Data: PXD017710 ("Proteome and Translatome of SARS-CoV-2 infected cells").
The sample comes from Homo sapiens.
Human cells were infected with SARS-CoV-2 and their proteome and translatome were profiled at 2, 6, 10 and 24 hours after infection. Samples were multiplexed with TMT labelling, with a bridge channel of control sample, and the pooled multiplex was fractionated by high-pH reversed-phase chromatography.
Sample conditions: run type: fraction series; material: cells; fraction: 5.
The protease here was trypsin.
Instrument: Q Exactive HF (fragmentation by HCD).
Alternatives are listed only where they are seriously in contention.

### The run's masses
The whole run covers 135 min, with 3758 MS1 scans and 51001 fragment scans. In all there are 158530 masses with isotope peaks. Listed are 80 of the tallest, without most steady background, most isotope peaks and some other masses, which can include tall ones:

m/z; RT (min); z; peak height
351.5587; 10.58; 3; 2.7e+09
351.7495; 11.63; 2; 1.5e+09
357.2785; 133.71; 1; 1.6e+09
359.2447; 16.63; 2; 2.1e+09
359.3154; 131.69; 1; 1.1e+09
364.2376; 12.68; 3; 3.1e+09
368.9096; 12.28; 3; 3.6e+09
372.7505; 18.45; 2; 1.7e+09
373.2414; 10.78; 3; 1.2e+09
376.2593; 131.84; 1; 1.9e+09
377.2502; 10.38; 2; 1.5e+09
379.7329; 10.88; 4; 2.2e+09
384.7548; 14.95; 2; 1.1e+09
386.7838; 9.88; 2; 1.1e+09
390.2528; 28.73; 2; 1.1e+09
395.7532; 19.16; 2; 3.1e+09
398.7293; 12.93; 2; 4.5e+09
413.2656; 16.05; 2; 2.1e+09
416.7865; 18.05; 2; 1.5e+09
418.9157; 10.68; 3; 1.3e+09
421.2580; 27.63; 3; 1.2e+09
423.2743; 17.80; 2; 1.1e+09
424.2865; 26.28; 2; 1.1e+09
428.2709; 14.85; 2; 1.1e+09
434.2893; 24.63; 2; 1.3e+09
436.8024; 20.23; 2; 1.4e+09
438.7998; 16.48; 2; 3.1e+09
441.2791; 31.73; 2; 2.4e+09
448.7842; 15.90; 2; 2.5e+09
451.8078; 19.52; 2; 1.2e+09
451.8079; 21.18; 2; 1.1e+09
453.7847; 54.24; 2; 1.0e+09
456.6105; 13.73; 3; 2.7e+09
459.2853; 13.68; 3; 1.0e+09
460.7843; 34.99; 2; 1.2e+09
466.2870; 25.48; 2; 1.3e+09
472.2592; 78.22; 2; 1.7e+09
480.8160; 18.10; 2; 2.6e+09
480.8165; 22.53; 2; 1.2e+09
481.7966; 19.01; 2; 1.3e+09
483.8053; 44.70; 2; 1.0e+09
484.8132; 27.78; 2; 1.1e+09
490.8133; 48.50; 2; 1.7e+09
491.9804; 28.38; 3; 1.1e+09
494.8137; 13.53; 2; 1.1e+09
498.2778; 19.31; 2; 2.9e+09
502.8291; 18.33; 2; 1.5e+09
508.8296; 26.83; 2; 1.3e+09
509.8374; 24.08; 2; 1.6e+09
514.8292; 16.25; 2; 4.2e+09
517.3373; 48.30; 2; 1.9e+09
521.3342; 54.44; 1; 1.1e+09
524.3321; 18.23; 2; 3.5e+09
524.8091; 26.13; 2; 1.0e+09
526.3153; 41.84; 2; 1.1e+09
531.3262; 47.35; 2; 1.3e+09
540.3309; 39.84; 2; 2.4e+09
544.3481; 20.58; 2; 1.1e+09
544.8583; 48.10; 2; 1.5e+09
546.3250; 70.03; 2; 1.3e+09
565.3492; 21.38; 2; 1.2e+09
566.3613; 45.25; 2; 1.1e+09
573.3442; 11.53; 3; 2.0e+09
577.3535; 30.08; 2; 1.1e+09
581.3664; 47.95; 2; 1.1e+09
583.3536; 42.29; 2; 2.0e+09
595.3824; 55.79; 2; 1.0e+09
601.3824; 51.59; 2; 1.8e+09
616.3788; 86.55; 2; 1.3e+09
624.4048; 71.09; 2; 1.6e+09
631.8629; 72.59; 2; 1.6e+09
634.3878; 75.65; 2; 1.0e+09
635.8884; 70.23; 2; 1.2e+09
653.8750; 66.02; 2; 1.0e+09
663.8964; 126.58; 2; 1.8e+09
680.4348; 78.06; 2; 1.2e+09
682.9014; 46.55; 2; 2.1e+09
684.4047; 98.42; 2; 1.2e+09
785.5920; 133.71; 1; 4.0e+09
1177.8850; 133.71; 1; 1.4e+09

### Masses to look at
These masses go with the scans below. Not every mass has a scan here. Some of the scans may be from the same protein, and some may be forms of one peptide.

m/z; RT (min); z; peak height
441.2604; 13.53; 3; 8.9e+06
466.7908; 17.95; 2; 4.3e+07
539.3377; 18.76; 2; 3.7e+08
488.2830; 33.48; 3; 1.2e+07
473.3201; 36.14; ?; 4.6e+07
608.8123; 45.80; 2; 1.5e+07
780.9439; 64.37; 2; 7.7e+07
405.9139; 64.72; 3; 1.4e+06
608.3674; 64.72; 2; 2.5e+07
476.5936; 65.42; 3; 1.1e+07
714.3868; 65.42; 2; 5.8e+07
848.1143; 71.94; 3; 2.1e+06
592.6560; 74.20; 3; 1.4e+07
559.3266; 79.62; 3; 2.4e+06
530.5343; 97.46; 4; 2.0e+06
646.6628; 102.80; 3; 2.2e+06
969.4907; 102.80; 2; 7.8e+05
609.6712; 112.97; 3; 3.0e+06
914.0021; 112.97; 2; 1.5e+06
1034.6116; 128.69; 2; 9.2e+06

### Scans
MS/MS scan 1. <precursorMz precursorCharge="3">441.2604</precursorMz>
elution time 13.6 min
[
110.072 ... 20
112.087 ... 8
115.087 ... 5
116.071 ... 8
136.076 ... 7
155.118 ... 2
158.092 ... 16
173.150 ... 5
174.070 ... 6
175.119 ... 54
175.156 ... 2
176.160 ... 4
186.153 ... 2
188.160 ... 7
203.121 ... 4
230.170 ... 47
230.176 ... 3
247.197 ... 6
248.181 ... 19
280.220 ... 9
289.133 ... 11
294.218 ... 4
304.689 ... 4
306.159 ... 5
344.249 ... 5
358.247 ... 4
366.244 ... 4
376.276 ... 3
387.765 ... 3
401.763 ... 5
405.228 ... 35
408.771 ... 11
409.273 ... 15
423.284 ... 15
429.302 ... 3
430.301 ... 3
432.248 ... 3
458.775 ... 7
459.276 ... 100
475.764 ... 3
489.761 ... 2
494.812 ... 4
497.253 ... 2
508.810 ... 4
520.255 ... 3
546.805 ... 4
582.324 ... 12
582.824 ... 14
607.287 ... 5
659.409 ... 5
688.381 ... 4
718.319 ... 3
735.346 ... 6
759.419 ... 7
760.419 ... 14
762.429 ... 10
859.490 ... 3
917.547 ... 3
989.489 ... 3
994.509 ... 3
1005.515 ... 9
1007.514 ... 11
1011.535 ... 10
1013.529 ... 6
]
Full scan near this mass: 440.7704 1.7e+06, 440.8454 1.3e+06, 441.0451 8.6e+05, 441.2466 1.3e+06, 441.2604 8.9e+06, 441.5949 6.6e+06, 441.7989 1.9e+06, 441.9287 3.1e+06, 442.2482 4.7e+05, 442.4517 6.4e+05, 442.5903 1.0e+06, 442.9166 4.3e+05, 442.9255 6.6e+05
Fragment ions:
* 112.087 = imm R-NH3
* 158.092 = y1-NH3+
* 175.119 = y1+
* 230.170 = cleaved tag
* 289.133 = y2-NH3+
* 294.218 = b1++
* 306.159 = y2+
* 358.247 = b2++
* 401.763 = b3++
* 405.228 = y3+
* 459.276 = b4++
* 508.810 = b5++
* 520.255 = y4+
* 607.287 = y5+
* 718.319 = y6-NH3+
* 735.346 = y6+
* 917.547 = b4+
Proposed peptides:
* [TMT6plex]-K[TMT6plex]QSDVMR - 99%
Source protein: Large ribosomal subunit protein eL15 (RPL15, P61313)

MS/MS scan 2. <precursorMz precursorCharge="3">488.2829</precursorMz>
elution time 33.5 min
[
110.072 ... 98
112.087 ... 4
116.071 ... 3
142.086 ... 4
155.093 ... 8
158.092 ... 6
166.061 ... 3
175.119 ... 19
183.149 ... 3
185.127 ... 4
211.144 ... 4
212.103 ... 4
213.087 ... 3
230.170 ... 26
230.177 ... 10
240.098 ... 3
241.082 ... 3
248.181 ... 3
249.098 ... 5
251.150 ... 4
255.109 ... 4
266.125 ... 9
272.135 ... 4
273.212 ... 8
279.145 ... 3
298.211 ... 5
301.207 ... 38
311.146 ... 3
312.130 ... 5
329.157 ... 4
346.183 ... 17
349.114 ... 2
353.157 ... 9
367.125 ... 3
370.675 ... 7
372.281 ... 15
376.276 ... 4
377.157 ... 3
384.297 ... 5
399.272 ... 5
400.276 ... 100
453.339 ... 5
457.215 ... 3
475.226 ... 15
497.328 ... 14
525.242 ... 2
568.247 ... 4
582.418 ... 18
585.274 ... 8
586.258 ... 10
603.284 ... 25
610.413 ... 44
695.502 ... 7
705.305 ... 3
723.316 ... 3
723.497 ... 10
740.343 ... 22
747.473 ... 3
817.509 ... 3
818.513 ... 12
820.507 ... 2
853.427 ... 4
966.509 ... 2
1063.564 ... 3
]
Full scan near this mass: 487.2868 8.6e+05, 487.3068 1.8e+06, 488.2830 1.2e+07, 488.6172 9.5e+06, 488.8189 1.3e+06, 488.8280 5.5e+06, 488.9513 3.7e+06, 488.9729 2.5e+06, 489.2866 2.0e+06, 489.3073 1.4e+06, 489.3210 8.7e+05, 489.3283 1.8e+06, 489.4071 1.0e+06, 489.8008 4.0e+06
Fragment ions:
* 110.072 = imm H
* 112.087 = imm R-NH3
* 158.092 = y1-NH3+
* 175.119 = y1+
* 183.149 = int PL-CO
* 211.144 = int PL
* 230.170 = cleaved tag
* 251.150 = int IH
* 266.125 = int HQ
* 272.135 = y2-NH3+
* 273.212 = a1+
* 301.207 = b1+
* 329.157 = y3-NH3+
* 346.183 = y3+
* 370.675 = y6++
* 372.281 = a2+
* 400.276 = b2+
* 457.215 = y4-H2O+
* 475.226 = y4+
* 497.328 = b3+
* 582.418 = a4+
* 585.274 = y5-H2O+
* 586.258 = y5-NH3+
* 603.284 = y5+
* 610.413 = b4+
* 695.502 = a5+
* 723.316 = y6-NH3+
* 723.497 = b5+
* 740.343 = y6+
* 853.427 = y7+
* 966.509 = y8+
* 1063.564 = y9+
Proposed peptides:
* [TMT6plex]-AVPLIHQEGNR - 99%
Source protein: AH receptor-interacting protein (AIP, O00170)

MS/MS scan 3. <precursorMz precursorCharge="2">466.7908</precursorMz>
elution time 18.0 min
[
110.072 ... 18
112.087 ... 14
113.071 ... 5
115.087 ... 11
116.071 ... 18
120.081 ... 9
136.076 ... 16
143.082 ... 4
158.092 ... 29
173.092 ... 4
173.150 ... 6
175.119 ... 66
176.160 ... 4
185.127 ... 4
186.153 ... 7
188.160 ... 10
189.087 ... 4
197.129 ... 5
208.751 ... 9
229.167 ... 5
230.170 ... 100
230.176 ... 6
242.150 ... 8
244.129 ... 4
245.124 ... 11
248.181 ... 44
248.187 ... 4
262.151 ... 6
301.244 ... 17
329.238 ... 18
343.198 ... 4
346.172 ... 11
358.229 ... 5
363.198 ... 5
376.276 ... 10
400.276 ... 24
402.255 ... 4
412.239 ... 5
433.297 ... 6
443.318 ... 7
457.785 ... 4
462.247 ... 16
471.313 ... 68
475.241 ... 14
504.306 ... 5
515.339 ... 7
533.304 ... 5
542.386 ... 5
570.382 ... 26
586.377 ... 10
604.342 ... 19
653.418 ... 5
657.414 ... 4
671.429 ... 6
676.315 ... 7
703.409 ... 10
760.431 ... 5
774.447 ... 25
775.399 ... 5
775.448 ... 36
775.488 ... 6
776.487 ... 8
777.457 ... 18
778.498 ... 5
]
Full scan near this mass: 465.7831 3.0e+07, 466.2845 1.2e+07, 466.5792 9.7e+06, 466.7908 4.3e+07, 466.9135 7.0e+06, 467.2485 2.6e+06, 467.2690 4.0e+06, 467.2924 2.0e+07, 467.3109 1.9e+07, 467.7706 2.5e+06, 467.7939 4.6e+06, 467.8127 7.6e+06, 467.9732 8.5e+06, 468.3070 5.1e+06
Fragment ions:
* 112.087 = imm R-NH3
* 158.092 = y1-NH3+
* 175.119 = y1+
* 230.170 = cleaved tag
* 242.150 = int AAV
* 245.124 = y2-NH3+
* 262.151 = y2+
* 301.244 = a1+
* 329.238 = b1+
* 343.198 = int AAVT
* 346.172 = y3-NH3+
* 363.198 = y3+
* 400.276 = b2+
* 443.318 = a3+
* 457.785 = parent-H2O++
* 471.313 = b3+
* 533.304 = y5+
* 542.386 = a4+
* 570.382 = b4+
* 604.342 = y6+
* 653.418 = b5-H2O+
* 671.429 = b5+
Proposed peptides:
* [TMT6plex]-VAAVTSR - 99%
Source protein: Sortilin-related receptor (SORL1, Q92673)

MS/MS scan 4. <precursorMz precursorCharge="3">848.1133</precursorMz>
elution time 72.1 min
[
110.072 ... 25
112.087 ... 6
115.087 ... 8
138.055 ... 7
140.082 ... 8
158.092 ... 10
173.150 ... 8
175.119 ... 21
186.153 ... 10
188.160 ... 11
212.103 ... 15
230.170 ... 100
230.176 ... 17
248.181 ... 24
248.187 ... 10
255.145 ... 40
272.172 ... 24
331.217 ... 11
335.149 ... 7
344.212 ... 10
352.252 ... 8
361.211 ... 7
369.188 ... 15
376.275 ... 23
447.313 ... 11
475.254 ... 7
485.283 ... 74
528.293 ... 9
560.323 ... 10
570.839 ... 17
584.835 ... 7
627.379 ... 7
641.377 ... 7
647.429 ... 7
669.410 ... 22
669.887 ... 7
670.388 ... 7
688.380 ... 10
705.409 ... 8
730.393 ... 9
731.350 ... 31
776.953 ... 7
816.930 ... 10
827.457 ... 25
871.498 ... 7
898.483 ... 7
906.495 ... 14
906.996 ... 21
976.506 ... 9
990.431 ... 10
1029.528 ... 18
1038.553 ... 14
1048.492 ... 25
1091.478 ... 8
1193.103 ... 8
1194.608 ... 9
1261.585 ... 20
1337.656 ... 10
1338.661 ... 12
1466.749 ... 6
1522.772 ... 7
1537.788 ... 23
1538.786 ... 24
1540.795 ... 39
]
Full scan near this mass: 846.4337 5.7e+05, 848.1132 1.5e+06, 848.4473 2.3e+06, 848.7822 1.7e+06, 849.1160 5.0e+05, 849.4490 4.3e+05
Fragment ions:
* 112.087 = imm R-NH3
* 158.092 = y1-NH3+
* 175.119 = y1+
* 230.170 = cleaved tag
* 255.145 = y2-NH3+
* 272.172 = y2+
* 331.217 = b1+
* 369.188 = y3-NH3+
* 485.283 = y4+
* 528.293 = b7++
* 560.323 = b3+
* 584.835 = b8++
* 641.377 = b9++
* 669.887 = b10++
* 670.388 = b10++ isotope
* 688.380 = b4+
* 731.350 = y6+
* 776.953 = b12++
* 827.457 = b5-NH3+
* 906.495 = b15++
* 906.996 = b15++ isotope
* 990.431 = y9+
* 1029.528 = b17++
* 1038.553 = b7-NH3+
* 1091.478 = y10+
* 1261.585 = y12+
Proposed peptides:
* [TMT6plex]-TQTQRPNLIGLTSGDMDVNPR - 99%
Source protein: RNA-binding protein 27 (RBM27, Q9P2N5)

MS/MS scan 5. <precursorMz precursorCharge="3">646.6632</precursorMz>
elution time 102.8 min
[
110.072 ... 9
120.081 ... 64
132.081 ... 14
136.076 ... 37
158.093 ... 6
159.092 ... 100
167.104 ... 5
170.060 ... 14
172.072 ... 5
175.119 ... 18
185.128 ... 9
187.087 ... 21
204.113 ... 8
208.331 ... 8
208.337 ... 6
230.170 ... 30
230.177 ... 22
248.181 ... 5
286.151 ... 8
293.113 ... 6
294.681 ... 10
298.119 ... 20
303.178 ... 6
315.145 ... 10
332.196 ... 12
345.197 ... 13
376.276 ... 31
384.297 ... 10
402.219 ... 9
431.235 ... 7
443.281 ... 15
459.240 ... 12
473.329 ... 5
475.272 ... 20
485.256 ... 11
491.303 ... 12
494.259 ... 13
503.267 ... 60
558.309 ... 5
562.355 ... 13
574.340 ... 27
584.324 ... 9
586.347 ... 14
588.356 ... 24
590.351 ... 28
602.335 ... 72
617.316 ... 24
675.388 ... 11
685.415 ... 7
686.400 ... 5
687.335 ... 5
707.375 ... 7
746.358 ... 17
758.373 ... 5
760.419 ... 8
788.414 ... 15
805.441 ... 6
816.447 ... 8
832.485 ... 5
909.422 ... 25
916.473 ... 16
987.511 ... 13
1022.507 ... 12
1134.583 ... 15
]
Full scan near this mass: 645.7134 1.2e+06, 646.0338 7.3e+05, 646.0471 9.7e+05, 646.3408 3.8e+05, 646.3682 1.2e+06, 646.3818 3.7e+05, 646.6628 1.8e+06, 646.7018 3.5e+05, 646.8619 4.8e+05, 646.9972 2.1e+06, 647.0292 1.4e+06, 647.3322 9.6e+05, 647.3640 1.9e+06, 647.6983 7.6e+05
Fragment ions:
* 136.076 = imm Y
* 158.093 = y1-NH3+
* 159.092 = imm W
* 175.119 = y1+
* 230.170 = cleaved tag
* 286.151 = y2-NH3+
* 293.113 = int YE
* 303.178 = y2+
* 315.145 = int WQ
* 345.197 = b1+
* 402.219 = b2+
* 431.235 = y3+
* 475.272 = a3+
* 485.256 = b3-H2O+
* 503.267 = b3+
* 574.340 = a4+
* 584.324 = b4-H2O+
* 602.335 = b4+
* 617.316 = y4+
* 746.358 = y5+
* 760.419 = a5+
* 788.414 = b5+
* 909.422 = y6+
* 916.473 = b6+
* 1022.507 = y7+
Proposed peptides:
* [TMT6plex]-DGTVWQLYEWQQR - 99%
Source protein: Pleckstrin homology domain-containing family A member 7 (PLEKHA7, Q6IQ23)

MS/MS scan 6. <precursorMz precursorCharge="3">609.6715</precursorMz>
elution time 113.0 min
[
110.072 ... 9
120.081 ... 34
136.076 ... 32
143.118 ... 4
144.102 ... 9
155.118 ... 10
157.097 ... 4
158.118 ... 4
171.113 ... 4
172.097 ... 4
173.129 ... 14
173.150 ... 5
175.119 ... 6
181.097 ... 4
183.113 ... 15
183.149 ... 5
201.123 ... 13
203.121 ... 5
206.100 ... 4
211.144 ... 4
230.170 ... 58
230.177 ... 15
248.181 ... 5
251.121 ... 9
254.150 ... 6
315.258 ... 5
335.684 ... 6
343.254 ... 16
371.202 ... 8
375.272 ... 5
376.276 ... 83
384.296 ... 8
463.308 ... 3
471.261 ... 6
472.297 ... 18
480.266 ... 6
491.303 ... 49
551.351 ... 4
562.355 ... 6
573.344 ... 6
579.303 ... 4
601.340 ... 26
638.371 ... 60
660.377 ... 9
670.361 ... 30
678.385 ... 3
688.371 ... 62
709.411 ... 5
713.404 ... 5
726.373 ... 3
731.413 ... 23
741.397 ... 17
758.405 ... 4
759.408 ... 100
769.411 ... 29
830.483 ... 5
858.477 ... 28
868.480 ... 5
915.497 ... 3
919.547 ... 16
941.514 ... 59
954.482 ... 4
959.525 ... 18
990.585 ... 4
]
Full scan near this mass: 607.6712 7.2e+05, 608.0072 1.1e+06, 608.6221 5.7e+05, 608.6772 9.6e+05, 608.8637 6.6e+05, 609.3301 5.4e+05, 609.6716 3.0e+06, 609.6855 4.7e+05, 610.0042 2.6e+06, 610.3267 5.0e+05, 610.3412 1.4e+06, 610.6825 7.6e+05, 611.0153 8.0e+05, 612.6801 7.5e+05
Fragment ions:
* 120.081 = imm F
* 143.118 = int AV-CO
* 171.113 = int AV
* 173.129 = int VT-CO
* 183.113 = int VT-H2O
* 201.123 = int VT
* 230.170 = cleaved tag
* 315.258 = a1+
* 343.254 = b1+
* 376.276 = y1+
* 472.297 = b2+
* 491.303 = y2+
* 573.344 = a3+
* 601.340 = b3+
* 638.371 = y3+
* 660.377 = a4+
* 670.361 = b4-H2O+
* 688.371 = b4+
* 731.413 = a5+
* 741.397 = b5-H2O+
* 759.408 = b5+
* 769.411 = y4+
* 830.483 = a6+
* 858.477 = b6+
* 868.480 = y5+
* 941.514 = b7-H2O+
* 959.525 = b7+
Proposed peptides:
* [TMT6plex]-LEESAVTVMFDK[TMT6plex] - 99%
Source protein: Methionine adenosyltransferase 2 subunit beta (MAT2B, Q9NZL9)

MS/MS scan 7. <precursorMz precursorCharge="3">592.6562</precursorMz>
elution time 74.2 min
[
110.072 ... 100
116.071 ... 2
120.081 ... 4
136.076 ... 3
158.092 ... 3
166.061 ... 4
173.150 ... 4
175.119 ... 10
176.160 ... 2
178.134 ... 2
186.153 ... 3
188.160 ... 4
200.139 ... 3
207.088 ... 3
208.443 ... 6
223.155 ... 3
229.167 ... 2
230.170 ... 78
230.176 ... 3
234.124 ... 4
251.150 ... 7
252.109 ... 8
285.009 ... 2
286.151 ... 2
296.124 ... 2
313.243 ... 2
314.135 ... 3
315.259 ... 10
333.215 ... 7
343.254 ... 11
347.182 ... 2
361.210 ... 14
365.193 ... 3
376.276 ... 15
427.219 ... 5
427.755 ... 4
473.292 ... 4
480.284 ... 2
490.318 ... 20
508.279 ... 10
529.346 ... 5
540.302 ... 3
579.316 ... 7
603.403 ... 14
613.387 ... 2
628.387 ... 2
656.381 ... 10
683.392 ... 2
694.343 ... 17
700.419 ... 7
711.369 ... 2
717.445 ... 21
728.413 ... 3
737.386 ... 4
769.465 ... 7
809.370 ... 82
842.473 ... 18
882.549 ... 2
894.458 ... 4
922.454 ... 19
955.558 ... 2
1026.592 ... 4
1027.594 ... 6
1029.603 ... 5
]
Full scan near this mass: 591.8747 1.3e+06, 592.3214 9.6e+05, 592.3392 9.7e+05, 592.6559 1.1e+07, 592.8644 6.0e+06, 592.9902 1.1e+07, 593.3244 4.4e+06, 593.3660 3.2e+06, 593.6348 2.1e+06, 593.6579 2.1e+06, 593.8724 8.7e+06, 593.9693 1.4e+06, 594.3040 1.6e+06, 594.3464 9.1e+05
Fragment ions:
* 110.072 = imm H
* 120.081 = imm F
* 223.155 = int LH-CO
* 230.170 = cleaved tag
* 251.150 = int LH
* 252.109 = int HN
* 333.215 = a1+
* 361.210 = b1+
* 365.193 = int LHN
* 376.276 = y1+
* 427.755 = y5++
* 473.292 = y2-NH3+
* 480.284 = a2+
* 490.318 = y2+
* 508.279 = b2+
* 579.316 = b3+
* 603.403 = y3+
* 694.343 = b4+
* 700.419 = y4-NH3+
* 717.445 = y4+
* 809.370 = b5+
* 894.458 = a6+
* 922.454 = b6+
Proposed peptides:
* [TMT6plex]-MFADDLHNLNK[TMT6plex] - 99%
Source protein: Large ribosomal subunit protein mL51 (MRPL51, Q4U2R6)

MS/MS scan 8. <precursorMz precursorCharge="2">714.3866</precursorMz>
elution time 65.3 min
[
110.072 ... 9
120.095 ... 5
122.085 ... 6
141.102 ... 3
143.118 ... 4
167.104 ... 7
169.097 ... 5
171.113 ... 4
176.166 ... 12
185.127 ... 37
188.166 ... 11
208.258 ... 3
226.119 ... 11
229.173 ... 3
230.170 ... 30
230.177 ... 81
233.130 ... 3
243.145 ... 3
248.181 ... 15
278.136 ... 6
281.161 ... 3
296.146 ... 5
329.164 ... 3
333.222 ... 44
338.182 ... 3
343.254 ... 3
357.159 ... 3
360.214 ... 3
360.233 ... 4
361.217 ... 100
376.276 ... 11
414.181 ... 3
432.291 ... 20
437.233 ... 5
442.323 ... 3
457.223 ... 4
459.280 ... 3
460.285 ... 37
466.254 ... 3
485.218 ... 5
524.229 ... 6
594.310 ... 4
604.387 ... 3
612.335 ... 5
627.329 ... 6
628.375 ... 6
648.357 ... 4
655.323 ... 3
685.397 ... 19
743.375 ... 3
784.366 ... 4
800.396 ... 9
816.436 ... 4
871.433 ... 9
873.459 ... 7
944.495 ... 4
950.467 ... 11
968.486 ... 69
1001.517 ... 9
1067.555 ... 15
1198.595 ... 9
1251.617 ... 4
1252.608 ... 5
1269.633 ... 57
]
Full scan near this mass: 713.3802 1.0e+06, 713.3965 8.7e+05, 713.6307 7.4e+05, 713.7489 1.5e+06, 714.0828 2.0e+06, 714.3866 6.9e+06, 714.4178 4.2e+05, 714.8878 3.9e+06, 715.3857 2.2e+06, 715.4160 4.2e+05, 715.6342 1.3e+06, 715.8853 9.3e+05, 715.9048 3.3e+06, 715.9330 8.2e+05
Fragment ions:
* 230.170 = cleaved tag
* 333.222 = a1+
* 361.217 = b1+
* 376.276 = y1+
* 432.291 = a2+
* 460.285 = b2+
* 648.357 = b4+
* 950.467 = y6-H2O+
* 968.486 = y6+
* 1067.555 = y7+
Proposed peptides:
* [TMT6plex]-MVTSEQM[Oxidation]K[TMT6plex] - 90%
Source protein: Endogenous retrovirus group K member 21 Env polyprotein (ERVK-21, P61565)

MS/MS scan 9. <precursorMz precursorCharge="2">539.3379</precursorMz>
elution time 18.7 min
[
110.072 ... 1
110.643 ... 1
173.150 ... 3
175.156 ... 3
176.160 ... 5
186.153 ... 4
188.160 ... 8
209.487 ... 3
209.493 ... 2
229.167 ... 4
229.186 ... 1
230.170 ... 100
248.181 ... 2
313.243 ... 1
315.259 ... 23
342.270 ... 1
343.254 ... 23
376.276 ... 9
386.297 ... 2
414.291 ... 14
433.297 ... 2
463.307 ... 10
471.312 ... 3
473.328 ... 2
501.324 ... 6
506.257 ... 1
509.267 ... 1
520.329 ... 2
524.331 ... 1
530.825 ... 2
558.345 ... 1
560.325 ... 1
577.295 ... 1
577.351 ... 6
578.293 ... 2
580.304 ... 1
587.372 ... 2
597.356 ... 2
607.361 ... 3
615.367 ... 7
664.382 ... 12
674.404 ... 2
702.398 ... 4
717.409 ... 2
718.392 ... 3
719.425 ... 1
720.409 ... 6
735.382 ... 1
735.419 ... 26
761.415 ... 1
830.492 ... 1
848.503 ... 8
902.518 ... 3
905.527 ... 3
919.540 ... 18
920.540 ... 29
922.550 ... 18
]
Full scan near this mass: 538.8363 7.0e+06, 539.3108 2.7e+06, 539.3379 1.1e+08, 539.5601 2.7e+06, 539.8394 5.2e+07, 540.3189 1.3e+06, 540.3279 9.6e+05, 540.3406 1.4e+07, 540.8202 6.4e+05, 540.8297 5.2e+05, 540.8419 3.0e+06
Fragment ions: no ion series assigned
Proposed peptides: unassigned

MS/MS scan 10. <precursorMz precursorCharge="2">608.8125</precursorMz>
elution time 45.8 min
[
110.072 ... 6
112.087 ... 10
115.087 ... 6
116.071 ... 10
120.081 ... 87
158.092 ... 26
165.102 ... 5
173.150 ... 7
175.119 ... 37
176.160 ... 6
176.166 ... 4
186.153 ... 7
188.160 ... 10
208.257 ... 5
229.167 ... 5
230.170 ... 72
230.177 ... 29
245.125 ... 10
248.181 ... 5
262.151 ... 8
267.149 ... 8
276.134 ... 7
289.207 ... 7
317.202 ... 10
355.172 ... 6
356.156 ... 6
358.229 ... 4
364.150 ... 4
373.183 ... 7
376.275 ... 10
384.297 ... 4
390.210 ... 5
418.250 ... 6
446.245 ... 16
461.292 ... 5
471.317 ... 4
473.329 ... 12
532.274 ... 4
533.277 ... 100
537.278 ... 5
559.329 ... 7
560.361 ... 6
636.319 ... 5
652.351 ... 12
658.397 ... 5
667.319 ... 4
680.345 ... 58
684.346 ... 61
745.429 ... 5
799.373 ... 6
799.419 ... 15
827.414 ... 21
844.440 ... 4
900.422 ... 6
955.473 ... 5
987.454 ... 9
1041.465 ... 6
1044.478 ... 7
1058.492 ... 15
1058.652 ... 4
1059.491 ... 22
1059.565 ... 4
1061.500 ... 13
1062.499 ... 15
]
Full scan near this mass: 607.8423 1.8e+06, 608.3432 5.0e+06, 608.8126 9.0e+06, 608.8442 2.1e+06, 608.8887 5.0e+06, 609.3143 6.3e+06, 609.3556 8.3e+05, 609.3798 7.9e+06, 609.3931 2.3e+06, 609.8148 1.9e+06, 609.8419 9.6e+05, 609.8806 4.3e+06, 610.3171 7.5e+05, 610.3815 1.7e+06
Fragment ions:
* 112.087 = imm R-NH3
* 120.081 = imm F
* 158.092 = y1-NH3+
* 175.119 = y1+
* 230.170 = cleaved tag
* 245.125 = y2-NH3+
* 262.151 = y2+
* 276.134 = int FQ
* 289.207 = a1+
* 317.202 = b1+
* 364.150 = int TDF
* 373.183 = y3-NH3+
* 390.210 = y3+
* 418.250 = b2+
* 533.277 = b3+
* 537.278 = y4+
* 652.351 = a4+
* 667.319 = y5-NH3+
* 680.345 = b4+
* 684.346 = y5+
* 799.373 = y6+
* 799.419 = a5+
* 827.414 = b5+
* 900.422 = y7+
* 955.473 = b6+
Proposed peptides:
* [TMT6plex]-STDFFQSR - 99%
Source protein: Sortilin-related receptor (SORL1, Q92673)

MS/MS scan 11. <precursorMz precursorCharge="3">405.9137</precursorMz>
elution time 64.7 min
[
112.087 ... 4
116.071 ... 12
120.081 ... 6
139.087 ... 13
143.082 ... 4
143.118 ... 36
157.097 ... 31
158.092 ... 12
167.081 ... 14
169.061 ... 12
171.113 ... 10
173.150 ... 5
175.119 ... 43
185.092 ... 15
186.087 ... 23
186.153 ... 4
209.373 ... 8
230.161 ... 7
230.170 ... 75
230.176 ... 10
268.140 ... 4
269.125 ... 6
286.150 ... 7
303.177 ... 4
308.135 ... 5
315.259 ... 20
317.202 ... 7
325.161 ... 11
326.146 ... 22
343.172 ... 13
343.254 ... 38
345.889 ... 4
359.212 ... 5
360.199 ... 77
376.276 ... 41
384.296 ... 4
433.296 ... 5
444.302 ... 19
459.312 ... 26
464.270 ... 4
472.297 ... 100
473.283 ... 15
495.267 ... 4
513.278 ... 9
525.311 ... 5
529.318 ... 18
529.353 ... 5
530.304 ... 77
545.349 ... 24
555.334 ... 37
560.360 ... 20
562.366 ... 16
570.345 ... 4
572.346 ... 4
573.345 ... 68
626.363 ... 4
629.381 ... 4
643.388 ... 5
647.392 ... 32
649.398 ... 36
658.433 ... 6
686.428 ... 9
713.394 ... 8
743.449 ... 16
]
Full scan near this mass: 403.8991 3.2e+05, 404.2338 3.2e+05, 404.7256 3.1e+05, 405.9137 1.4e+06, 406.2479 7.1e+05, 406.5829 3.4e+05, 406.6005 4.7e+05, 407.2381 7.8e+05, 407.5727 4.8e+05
Fragment ions:
* 112.087 = imm R-NH3
* 143.118 = int LG-CO
* 158.092 = y1-NH3+
* 171.113 = int LG
* 175.119 = y1+
* 186.087 = int GQ
* 230.170 = cleaved tag
* 286.150 = y2-NH3+
* 303.177 = y2+
* 315.259 = a1+
* 343.172 = y3-NH3+
* 343.254 = b1+
* 360.199 = y3+
* 444.302 = a2+
* 472.297 = b2+
* 473.283 = y4+
* 513.278 = y5-NH3+
* 530.304 = y5+
* 545.349 = a3+
* 555.334 = b3-H2O+
* 573.345 = b3+
* 626.363 = y6-NH3+
* 643.388 = y6+
* 658.433 = a4+
* 686.428 = b4+
* 743.449 = b5+
Proposed peptides:
* [TMT6plex]-LETLGIGQR - 99%
Source protein: Methionine adenosyltransferase 2 subunit beta (MAT2B, Q9NZL9)

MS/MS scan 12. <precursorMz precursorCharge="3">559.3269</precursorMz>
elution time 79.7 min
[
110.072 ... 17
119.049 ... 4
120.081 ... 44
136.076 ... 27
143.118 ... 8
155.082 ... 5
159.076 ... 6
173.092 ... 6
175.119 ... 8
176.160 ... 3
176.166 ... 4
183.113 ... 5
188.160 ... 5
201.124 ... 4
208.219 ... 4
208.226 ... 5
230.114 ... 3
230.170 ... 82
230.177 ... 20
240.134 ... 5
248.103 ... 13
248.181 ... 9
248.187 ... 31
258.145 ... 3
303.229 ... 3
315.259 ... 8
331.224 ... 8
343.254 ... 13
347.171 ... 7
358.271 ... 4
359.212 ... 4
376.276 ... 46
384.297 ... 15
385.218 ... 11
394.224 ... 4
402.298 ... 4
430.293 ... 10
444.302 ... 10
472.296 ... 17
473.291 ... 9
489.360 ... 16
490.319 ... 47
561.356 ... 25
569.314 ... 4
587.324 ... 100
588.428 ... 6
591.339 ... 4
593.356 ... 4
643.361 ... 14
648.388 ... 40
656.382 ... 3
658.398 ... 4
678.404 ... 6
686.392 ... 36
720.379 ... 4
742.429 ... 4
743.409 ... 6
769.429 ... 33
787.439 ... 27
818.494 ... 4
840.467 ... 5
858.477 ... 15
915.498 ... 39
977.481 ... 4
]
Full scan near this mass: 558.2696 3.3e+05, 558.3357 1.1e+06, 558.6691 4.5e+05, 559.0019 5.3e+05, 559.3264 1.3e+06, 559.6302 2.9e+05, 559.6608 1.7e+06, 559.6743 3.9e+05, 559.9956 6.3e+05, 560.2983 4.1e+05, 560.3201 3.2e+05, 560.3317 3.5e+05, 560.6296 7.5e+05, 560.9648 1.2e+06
Fragment ions:
* 155.082 = int TA-H2O
* 159.076 = int SA
* 173.092 = int TA
* 183.113 = int VT-H2O
* 201.124 = int VT
* 230.114 = int TAG
* 230.170 = cleaved tag
* 240.134 = int GLS-H2O
* 258.145 = int GLS
* 315.259 = a1+
* 343.254 = b1+
* 376.276 = y1+
* 444.302 = a2+
* 472.296 = b2+
* 473.291 = y2-NH3+
* 490.319 = y2+
* 561.356 = y3+
* 569.314 = b3-H2O+
* 587.324 = b3+
* 648.388 = y4+
* 658.398 = a4+
* 686.392 = b4+
* 769.429 = b5-H2O+
* 787.439 = b5+
* 818.494 = y6+
* 840.467 = b6-H2O+
* 858.477 = b6+
* 915.498 = b7+
Proposed peptides:
* [TMT6plex]-IEDVTAGLSANK[TMT6plex] - 99%
Source protein: Pleckstrin homology domain-containing family A member 7 (PLEKHA7, Q6IQ23)

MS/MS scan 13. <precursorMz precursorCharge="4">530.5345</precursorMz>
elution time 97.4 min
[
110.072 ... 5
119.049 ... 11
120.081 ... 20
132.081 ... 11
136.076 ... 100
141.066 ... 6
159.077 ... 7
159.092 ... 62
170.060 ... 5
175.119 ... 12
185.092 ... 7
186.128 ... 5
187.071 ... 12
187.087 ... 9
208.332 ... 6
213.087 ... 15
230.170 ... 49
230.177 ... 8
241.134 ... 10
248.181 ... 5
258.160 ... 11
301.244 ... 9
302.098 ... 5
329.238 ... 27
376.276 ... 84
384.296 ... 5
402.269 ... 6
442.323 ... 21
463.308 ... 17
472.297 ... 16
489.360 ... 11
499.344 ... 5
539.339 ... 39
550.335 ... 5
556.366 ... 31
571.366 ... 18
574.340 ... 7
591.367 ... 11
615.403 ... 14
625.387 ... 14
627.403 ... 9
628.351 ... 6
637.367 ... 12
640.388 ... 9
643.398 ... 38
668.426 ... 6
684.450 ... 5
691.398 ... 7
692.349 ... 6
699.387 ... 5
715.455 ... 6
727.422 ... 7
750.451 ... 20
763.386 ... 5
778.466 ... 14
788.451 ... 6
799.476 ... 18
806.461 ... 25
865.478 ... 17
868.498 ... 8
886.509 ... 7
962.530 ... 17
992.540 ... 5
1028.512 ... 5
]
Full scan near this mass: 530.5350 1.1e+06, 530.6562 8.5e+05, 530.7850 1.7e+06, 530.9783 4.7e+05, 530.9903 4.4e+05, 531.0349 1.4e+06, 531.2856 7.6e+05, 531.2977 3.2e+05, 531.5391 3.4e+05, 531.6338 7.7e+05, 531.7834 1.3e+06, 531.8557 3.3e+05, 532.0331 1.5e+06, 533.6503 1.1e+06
Fragment ions:
* 136.076 = imm Y
* 159.077 = int GE-CO
* 159.092 = imm W
* 187.071 = int GE
* 230.170 = cleaved tag
* 301.244 = a1+
* 302.098 = int GED
* 329.238 = b1+
* 376.276 = y1+
* 442.323 = b2+
* 539.339 = y2+
* 556.366 = b3+
* 615.403 = a4+
* 625.387 = b4-H2O+
* 640.388 = y3+
* 643.398 = b4+
* 727.422 = y4+
* 778.466 = a5+
* 788.451 = b5-H2O+
* 806.461 = b5+
* 992.540 = b6+
* 1028.512 = y7+
Proposed peptides:
* [TMT6plex]-VLNSYWVGEDSTYK[TMT6plex] - 99%
Source protein: Large ribosomal subunit protein eL15 (RPL15, P61313)

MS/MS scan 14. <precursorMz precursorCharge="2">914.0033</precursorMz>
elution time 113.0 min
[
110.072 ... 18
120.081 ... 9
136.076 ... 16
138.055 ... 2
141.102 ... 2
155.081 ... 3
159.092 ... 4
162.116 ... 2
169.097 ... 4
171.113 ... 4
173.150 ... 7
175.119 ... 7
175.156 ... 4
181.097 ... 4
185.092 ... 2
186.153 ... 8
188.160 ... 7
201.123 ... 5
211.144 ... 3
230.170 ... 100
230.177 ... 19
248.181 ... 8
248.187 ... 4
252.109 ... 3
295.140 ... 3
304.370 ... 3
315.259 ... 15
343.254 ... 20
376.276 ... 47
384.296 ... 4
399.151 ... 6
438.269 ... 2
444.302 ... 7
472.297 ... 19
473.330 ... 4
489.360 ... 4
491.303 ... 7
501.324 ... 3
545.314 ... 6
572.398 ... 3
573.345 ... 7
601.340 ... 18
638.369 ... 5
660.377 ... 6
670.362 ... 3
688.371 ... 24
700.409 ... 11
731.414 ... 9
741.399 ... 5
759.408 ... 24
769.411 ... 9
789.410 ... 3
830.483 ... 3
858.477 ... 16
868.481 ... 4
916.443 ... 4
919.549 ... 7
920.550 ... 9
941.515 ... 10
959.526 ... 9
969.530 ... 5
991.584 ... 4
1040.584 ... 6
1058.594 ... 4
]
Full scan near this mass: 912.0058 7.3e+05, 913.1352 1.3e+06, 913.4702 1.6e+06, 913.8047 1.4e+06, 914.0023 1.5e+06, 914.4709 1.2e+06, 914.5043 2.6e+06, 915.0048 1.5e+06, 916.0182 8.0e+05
The same neutral mass as scan 6, in a different charge state and at about the same time. The peaks in common include scan 6's b5+, b6+, b7+, y1+, y2+, y3+, y4+ and y5+.
Fragment ions:
* 120.081 = imm F
* 171.113 = int AV
* 201.123 = int VT
* 230.170 = cleaved tag
* 315.259 = a1+
* 343.254 = b1+
* 376.276 = y1+
* 444.302 = a2+
* 472.297 = b2+
* 491.303 = y2+
* 573.345 = a3+
* 601.340 = b3+
* 638.369 = y3+
* 660.377 = a4+
* 670.362 = b4-H2O+
* 688.371 = b4+
* 731.414 = a5+
* 741.399 = b5-H2O+
* 759.408 = b5+
* 769.411 = y4+
* 830.483 = a6+
* 858.477 = b6+
* 868.481 = y5+
* 941.515 = b7-H2O+
* 959.526 = b7+
* 969.530 = y6+
* 1040.584 = b8-H2O+
* 1058.594 = b8+
Proposed peptides:
* [TMT6plex]-LEESAVTVMFDK[TMT6plex] - 99%
Source protein: Methionine adenosyltransferase 2 subunit beta (MAT2B, Q9NZL9)

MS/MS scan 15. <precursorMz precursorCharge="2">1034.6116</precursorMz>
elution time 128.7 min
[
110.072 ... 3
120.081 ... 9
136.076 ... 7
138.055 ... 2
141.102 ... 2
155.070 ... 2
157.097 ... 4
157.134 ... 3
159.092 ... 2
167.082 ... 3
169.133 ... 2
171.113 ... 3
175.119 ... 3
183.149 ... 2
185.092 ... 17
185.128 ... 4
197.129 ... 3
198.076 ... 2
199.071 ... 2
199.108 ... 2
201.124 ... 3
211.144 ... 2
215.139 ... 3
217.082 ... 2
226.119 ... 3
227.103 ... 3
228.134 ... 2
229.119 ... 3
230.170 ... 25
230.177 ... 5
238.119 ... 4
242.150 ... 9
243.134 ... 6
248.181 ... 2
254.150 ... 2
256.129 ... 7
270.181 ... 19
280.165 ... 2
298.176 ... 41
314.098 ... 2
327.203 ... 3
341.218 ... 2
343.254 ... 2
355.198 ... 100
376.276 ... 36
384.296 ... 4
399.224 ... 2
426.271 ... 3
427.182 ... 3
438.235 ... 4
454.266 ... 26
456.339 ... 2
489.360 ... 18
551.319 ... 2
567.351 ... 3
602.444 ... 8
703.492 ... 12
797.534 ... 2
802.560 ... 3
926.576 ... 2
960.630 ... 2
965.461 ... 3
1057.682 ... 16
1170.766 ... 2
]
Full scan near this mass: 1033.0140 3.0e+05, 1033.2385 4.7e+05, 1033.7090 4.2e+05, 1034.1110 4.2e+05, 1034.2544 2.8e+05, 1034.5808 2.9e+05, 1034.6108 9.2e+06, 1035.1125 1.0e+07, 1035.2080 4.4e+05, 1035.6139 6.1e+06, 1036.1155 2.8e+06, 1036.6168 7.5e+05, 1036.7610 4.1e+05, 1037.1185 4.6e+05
Fragment ions:
* 157.097 = a2+
* 157.134 = int AL-CO
* 167.082 = b2-H2O+
* 171.113 = int LG
* 183.149 = int LP-CO
* 185.092 = b2+
* 185.128 = int AL
* 197.129 = int TL-H2O
* 199.071 = int ES-H2O
* 201.124 = int VT
* 211.144 = int LP
* 215.139 = int TL
* 217.082 = int ES
* 229.119 = int DL
* 230.170 = cleaved tag
* 238.119 = int PSA-H2O
* 242.150 = int ALG
* 243.134 = int LE
* 256.129 = int PSA
* 270.181 = a3+
* 280.165 = b3-H2O+
* 298.176 = b3+
* 327.203 = a4+
* 341.218 = int ALGV
* 355.198 = b4+
* 376.276 = y1+
* 399.224 = int GVLE
* 426.271 = a5+
* 454.266 = b5+
* 489.360 = y2+
* 567.351 = b6+
* 602.444 = y3+
* 703.492 = y4+
* 802.560 = y5+
* 960.630 = y7+
* 1057.682 = y8+
* 1170.766 = y9+
Proposed peptides:
* [Acetyl]-AALGVLESDLPSAVTLLK[TMT6plex] - 99%
Source protein: Neuroguidin (NGDN, Q8NEJ9)

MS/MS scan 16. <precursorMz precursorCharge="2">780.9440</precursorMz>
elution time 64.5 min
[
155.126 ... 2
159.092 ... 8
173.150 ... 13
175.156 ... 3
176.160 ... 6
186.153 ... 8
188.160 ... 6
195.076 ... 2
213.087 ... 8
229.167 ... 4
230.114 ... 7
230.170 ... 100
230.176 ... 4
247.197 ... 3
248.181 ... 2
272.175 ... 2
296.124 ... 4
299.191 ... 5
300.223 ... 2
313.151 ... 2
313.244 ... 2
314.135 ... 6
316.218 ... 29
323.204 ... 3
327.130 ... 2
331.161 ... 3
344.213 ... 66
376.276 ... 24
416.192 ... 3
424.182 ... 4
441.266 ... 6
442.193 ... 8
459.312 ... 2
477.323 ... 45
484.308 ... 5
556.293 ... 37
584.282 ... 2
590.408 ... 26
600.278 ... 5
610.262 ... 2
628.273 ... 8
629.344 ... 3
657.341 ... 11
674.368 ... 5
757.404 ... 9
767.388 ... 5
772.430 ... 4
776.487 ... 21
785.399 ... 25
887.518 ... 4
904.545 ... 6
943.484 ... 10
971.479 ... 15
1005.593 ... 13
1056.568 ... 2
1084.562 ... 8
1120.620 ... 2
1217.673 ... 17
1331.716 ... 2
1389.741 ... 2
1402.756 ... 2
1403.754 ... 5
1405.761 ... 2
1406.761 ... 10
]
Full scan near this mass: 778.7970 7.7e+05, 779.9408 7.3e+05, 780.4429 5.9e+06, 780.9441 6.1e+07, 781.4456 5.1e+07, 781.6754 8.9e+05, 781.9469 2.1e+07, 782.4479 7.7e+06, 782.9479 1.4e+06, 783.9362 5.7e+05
Fragment ions:
* 159.092 = imm W
* 213.087 = int PD
* 230.114 = int TQ
* 230.170 = cleaved tag
* 296.124 = int PDT-H2O
* 314.135 = int PDT
* 316.218 = a1+
* 344.213 = b1+
* 376.276 = y1+
* 416.192 = int TQW
* 441.266 = b2+
* 442.193 = int PDTQ
* 459.312 = y2-H2O+
* 477.323 = y2+
* 556.293 = b3+
* 590.408 = y3+
* 628.273 = int PDTQW
* 629.344 = a4+
* 657.341 = b4+
* 757.404 = a5+
* 767.388 = b5-H2O+
* 772.430 = parent-NH3++
* 776.487 = y4+
* 785.399 = b5+
* 887.518 = y5-NH3+
* 904.545 = y5+
* 943.484 = a6+
* 971.479 = b6+
* 1005.593 = y6+
* 1056.568 = a7+
* 1084.562 = b7+
* 1120.620 = y7+
* 1217.673 = y8+
Proposed peptides:
* [TMT6plex]-NPDTQWITK[TMT6plex] - 99%
Source protein: Large ribosomal subunit protein eL15 (RPL15, P61313)

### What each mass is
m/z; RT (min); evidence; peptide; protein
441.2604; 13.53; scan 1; [TMT6plex]-K[TMT6plex]QSDVMR; RPL15
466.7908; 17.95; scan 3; [TMT6plex]-VAAVTSR; SORL1
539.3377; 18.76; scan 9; not assigned; -
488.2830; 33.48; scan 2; [TMT6plex]-AVPLIHQEGNR; AIP
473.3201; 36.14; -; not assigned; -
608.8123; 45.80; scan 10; [TMT6plex]-STDFFQSR; SORL1
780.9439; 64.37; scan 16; [TMT6plex]-NPDTQWITK[TMT6plex]; RPL15
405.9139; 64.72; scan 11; [TMT6plex]-LETLGIGQR; MAT2B
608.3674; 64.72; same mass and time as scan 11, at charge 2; [TMT6plex]-LETLGIGQR; MAT2B
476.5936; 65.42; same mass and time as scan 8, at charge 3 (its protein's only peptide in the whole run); [TMT6plex]-MVTSEQM[Oxidation]K[TMT6plex]; ERVK-21 (rests on one peptide)
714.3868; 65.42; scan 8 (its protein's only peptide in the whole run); [TMT6plex]-MVTSEQM[Oxidation]K[TMT6plex]; ERVK-21 (rests on one peptide)
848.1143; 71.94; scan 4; [TMT6plex]-TQTQRPNLIGLTSGDMDVNPR; RBM27
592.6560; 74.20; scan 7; [TMT6plex]-MFADDLHNLNK[TMT6plex]; MRPL51
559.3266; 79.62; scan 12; [TMT6plex]-IEDVTAGLSANK[TMT6plex]; PLEKHA7
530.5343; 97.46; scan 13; [TMT6plex]-VLNSYWVGEDSTYK[TMT6plex]; RPL15
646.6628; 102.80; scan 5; [TMT6plex]-DGTVWQLYEWQQR; PLEKHA7
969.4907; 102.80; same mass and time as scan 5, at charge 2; [TMT6plex]-DGTVWQLYEWQQR; PLEKHA7
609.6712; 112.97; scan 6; [TMT6plex]-LEESAVTVMFDK[TMT6plex]; MAT2B
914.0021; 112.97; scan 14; [TMT6plex]-LEESAVTVMFDK[TMT6plex]; MAT2B
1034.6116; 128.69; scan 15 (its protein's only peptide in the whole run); [Acetyl]-AALGVLESDLPSAVTLLK[TMT6plex]; NGDN (rests on one peptide)

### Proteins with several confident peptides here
- Scans 1, 13 and 16: 3 peptides of Large ribosomal subunit protein eL15 (RPL15, P61313). These scans cover residues 14-20, 115-128 and 145-153 of its 204 residues.
- Scans 3 and 10: 2 peptides of Sortilin-related receptor (SORL1, Q92673). These scans cover residues 280-287 and 1723-1729 of its 2214 residues.
- Scans 5 and 12: 2 peptides of Pleckstrin homology domain-containing family A member 7 (PLEKHA7, Q6IQ23). These scans cover residues 517-529 and 815-826 of its 1121 residues.
- Scans 6, 11 and 14: 2 peptides of Methionine adenosyltransferase 2 subunit beta (MAT2B, Q9NZL9). These scans cover residues 192-203 and 300-308 of its 334 residues.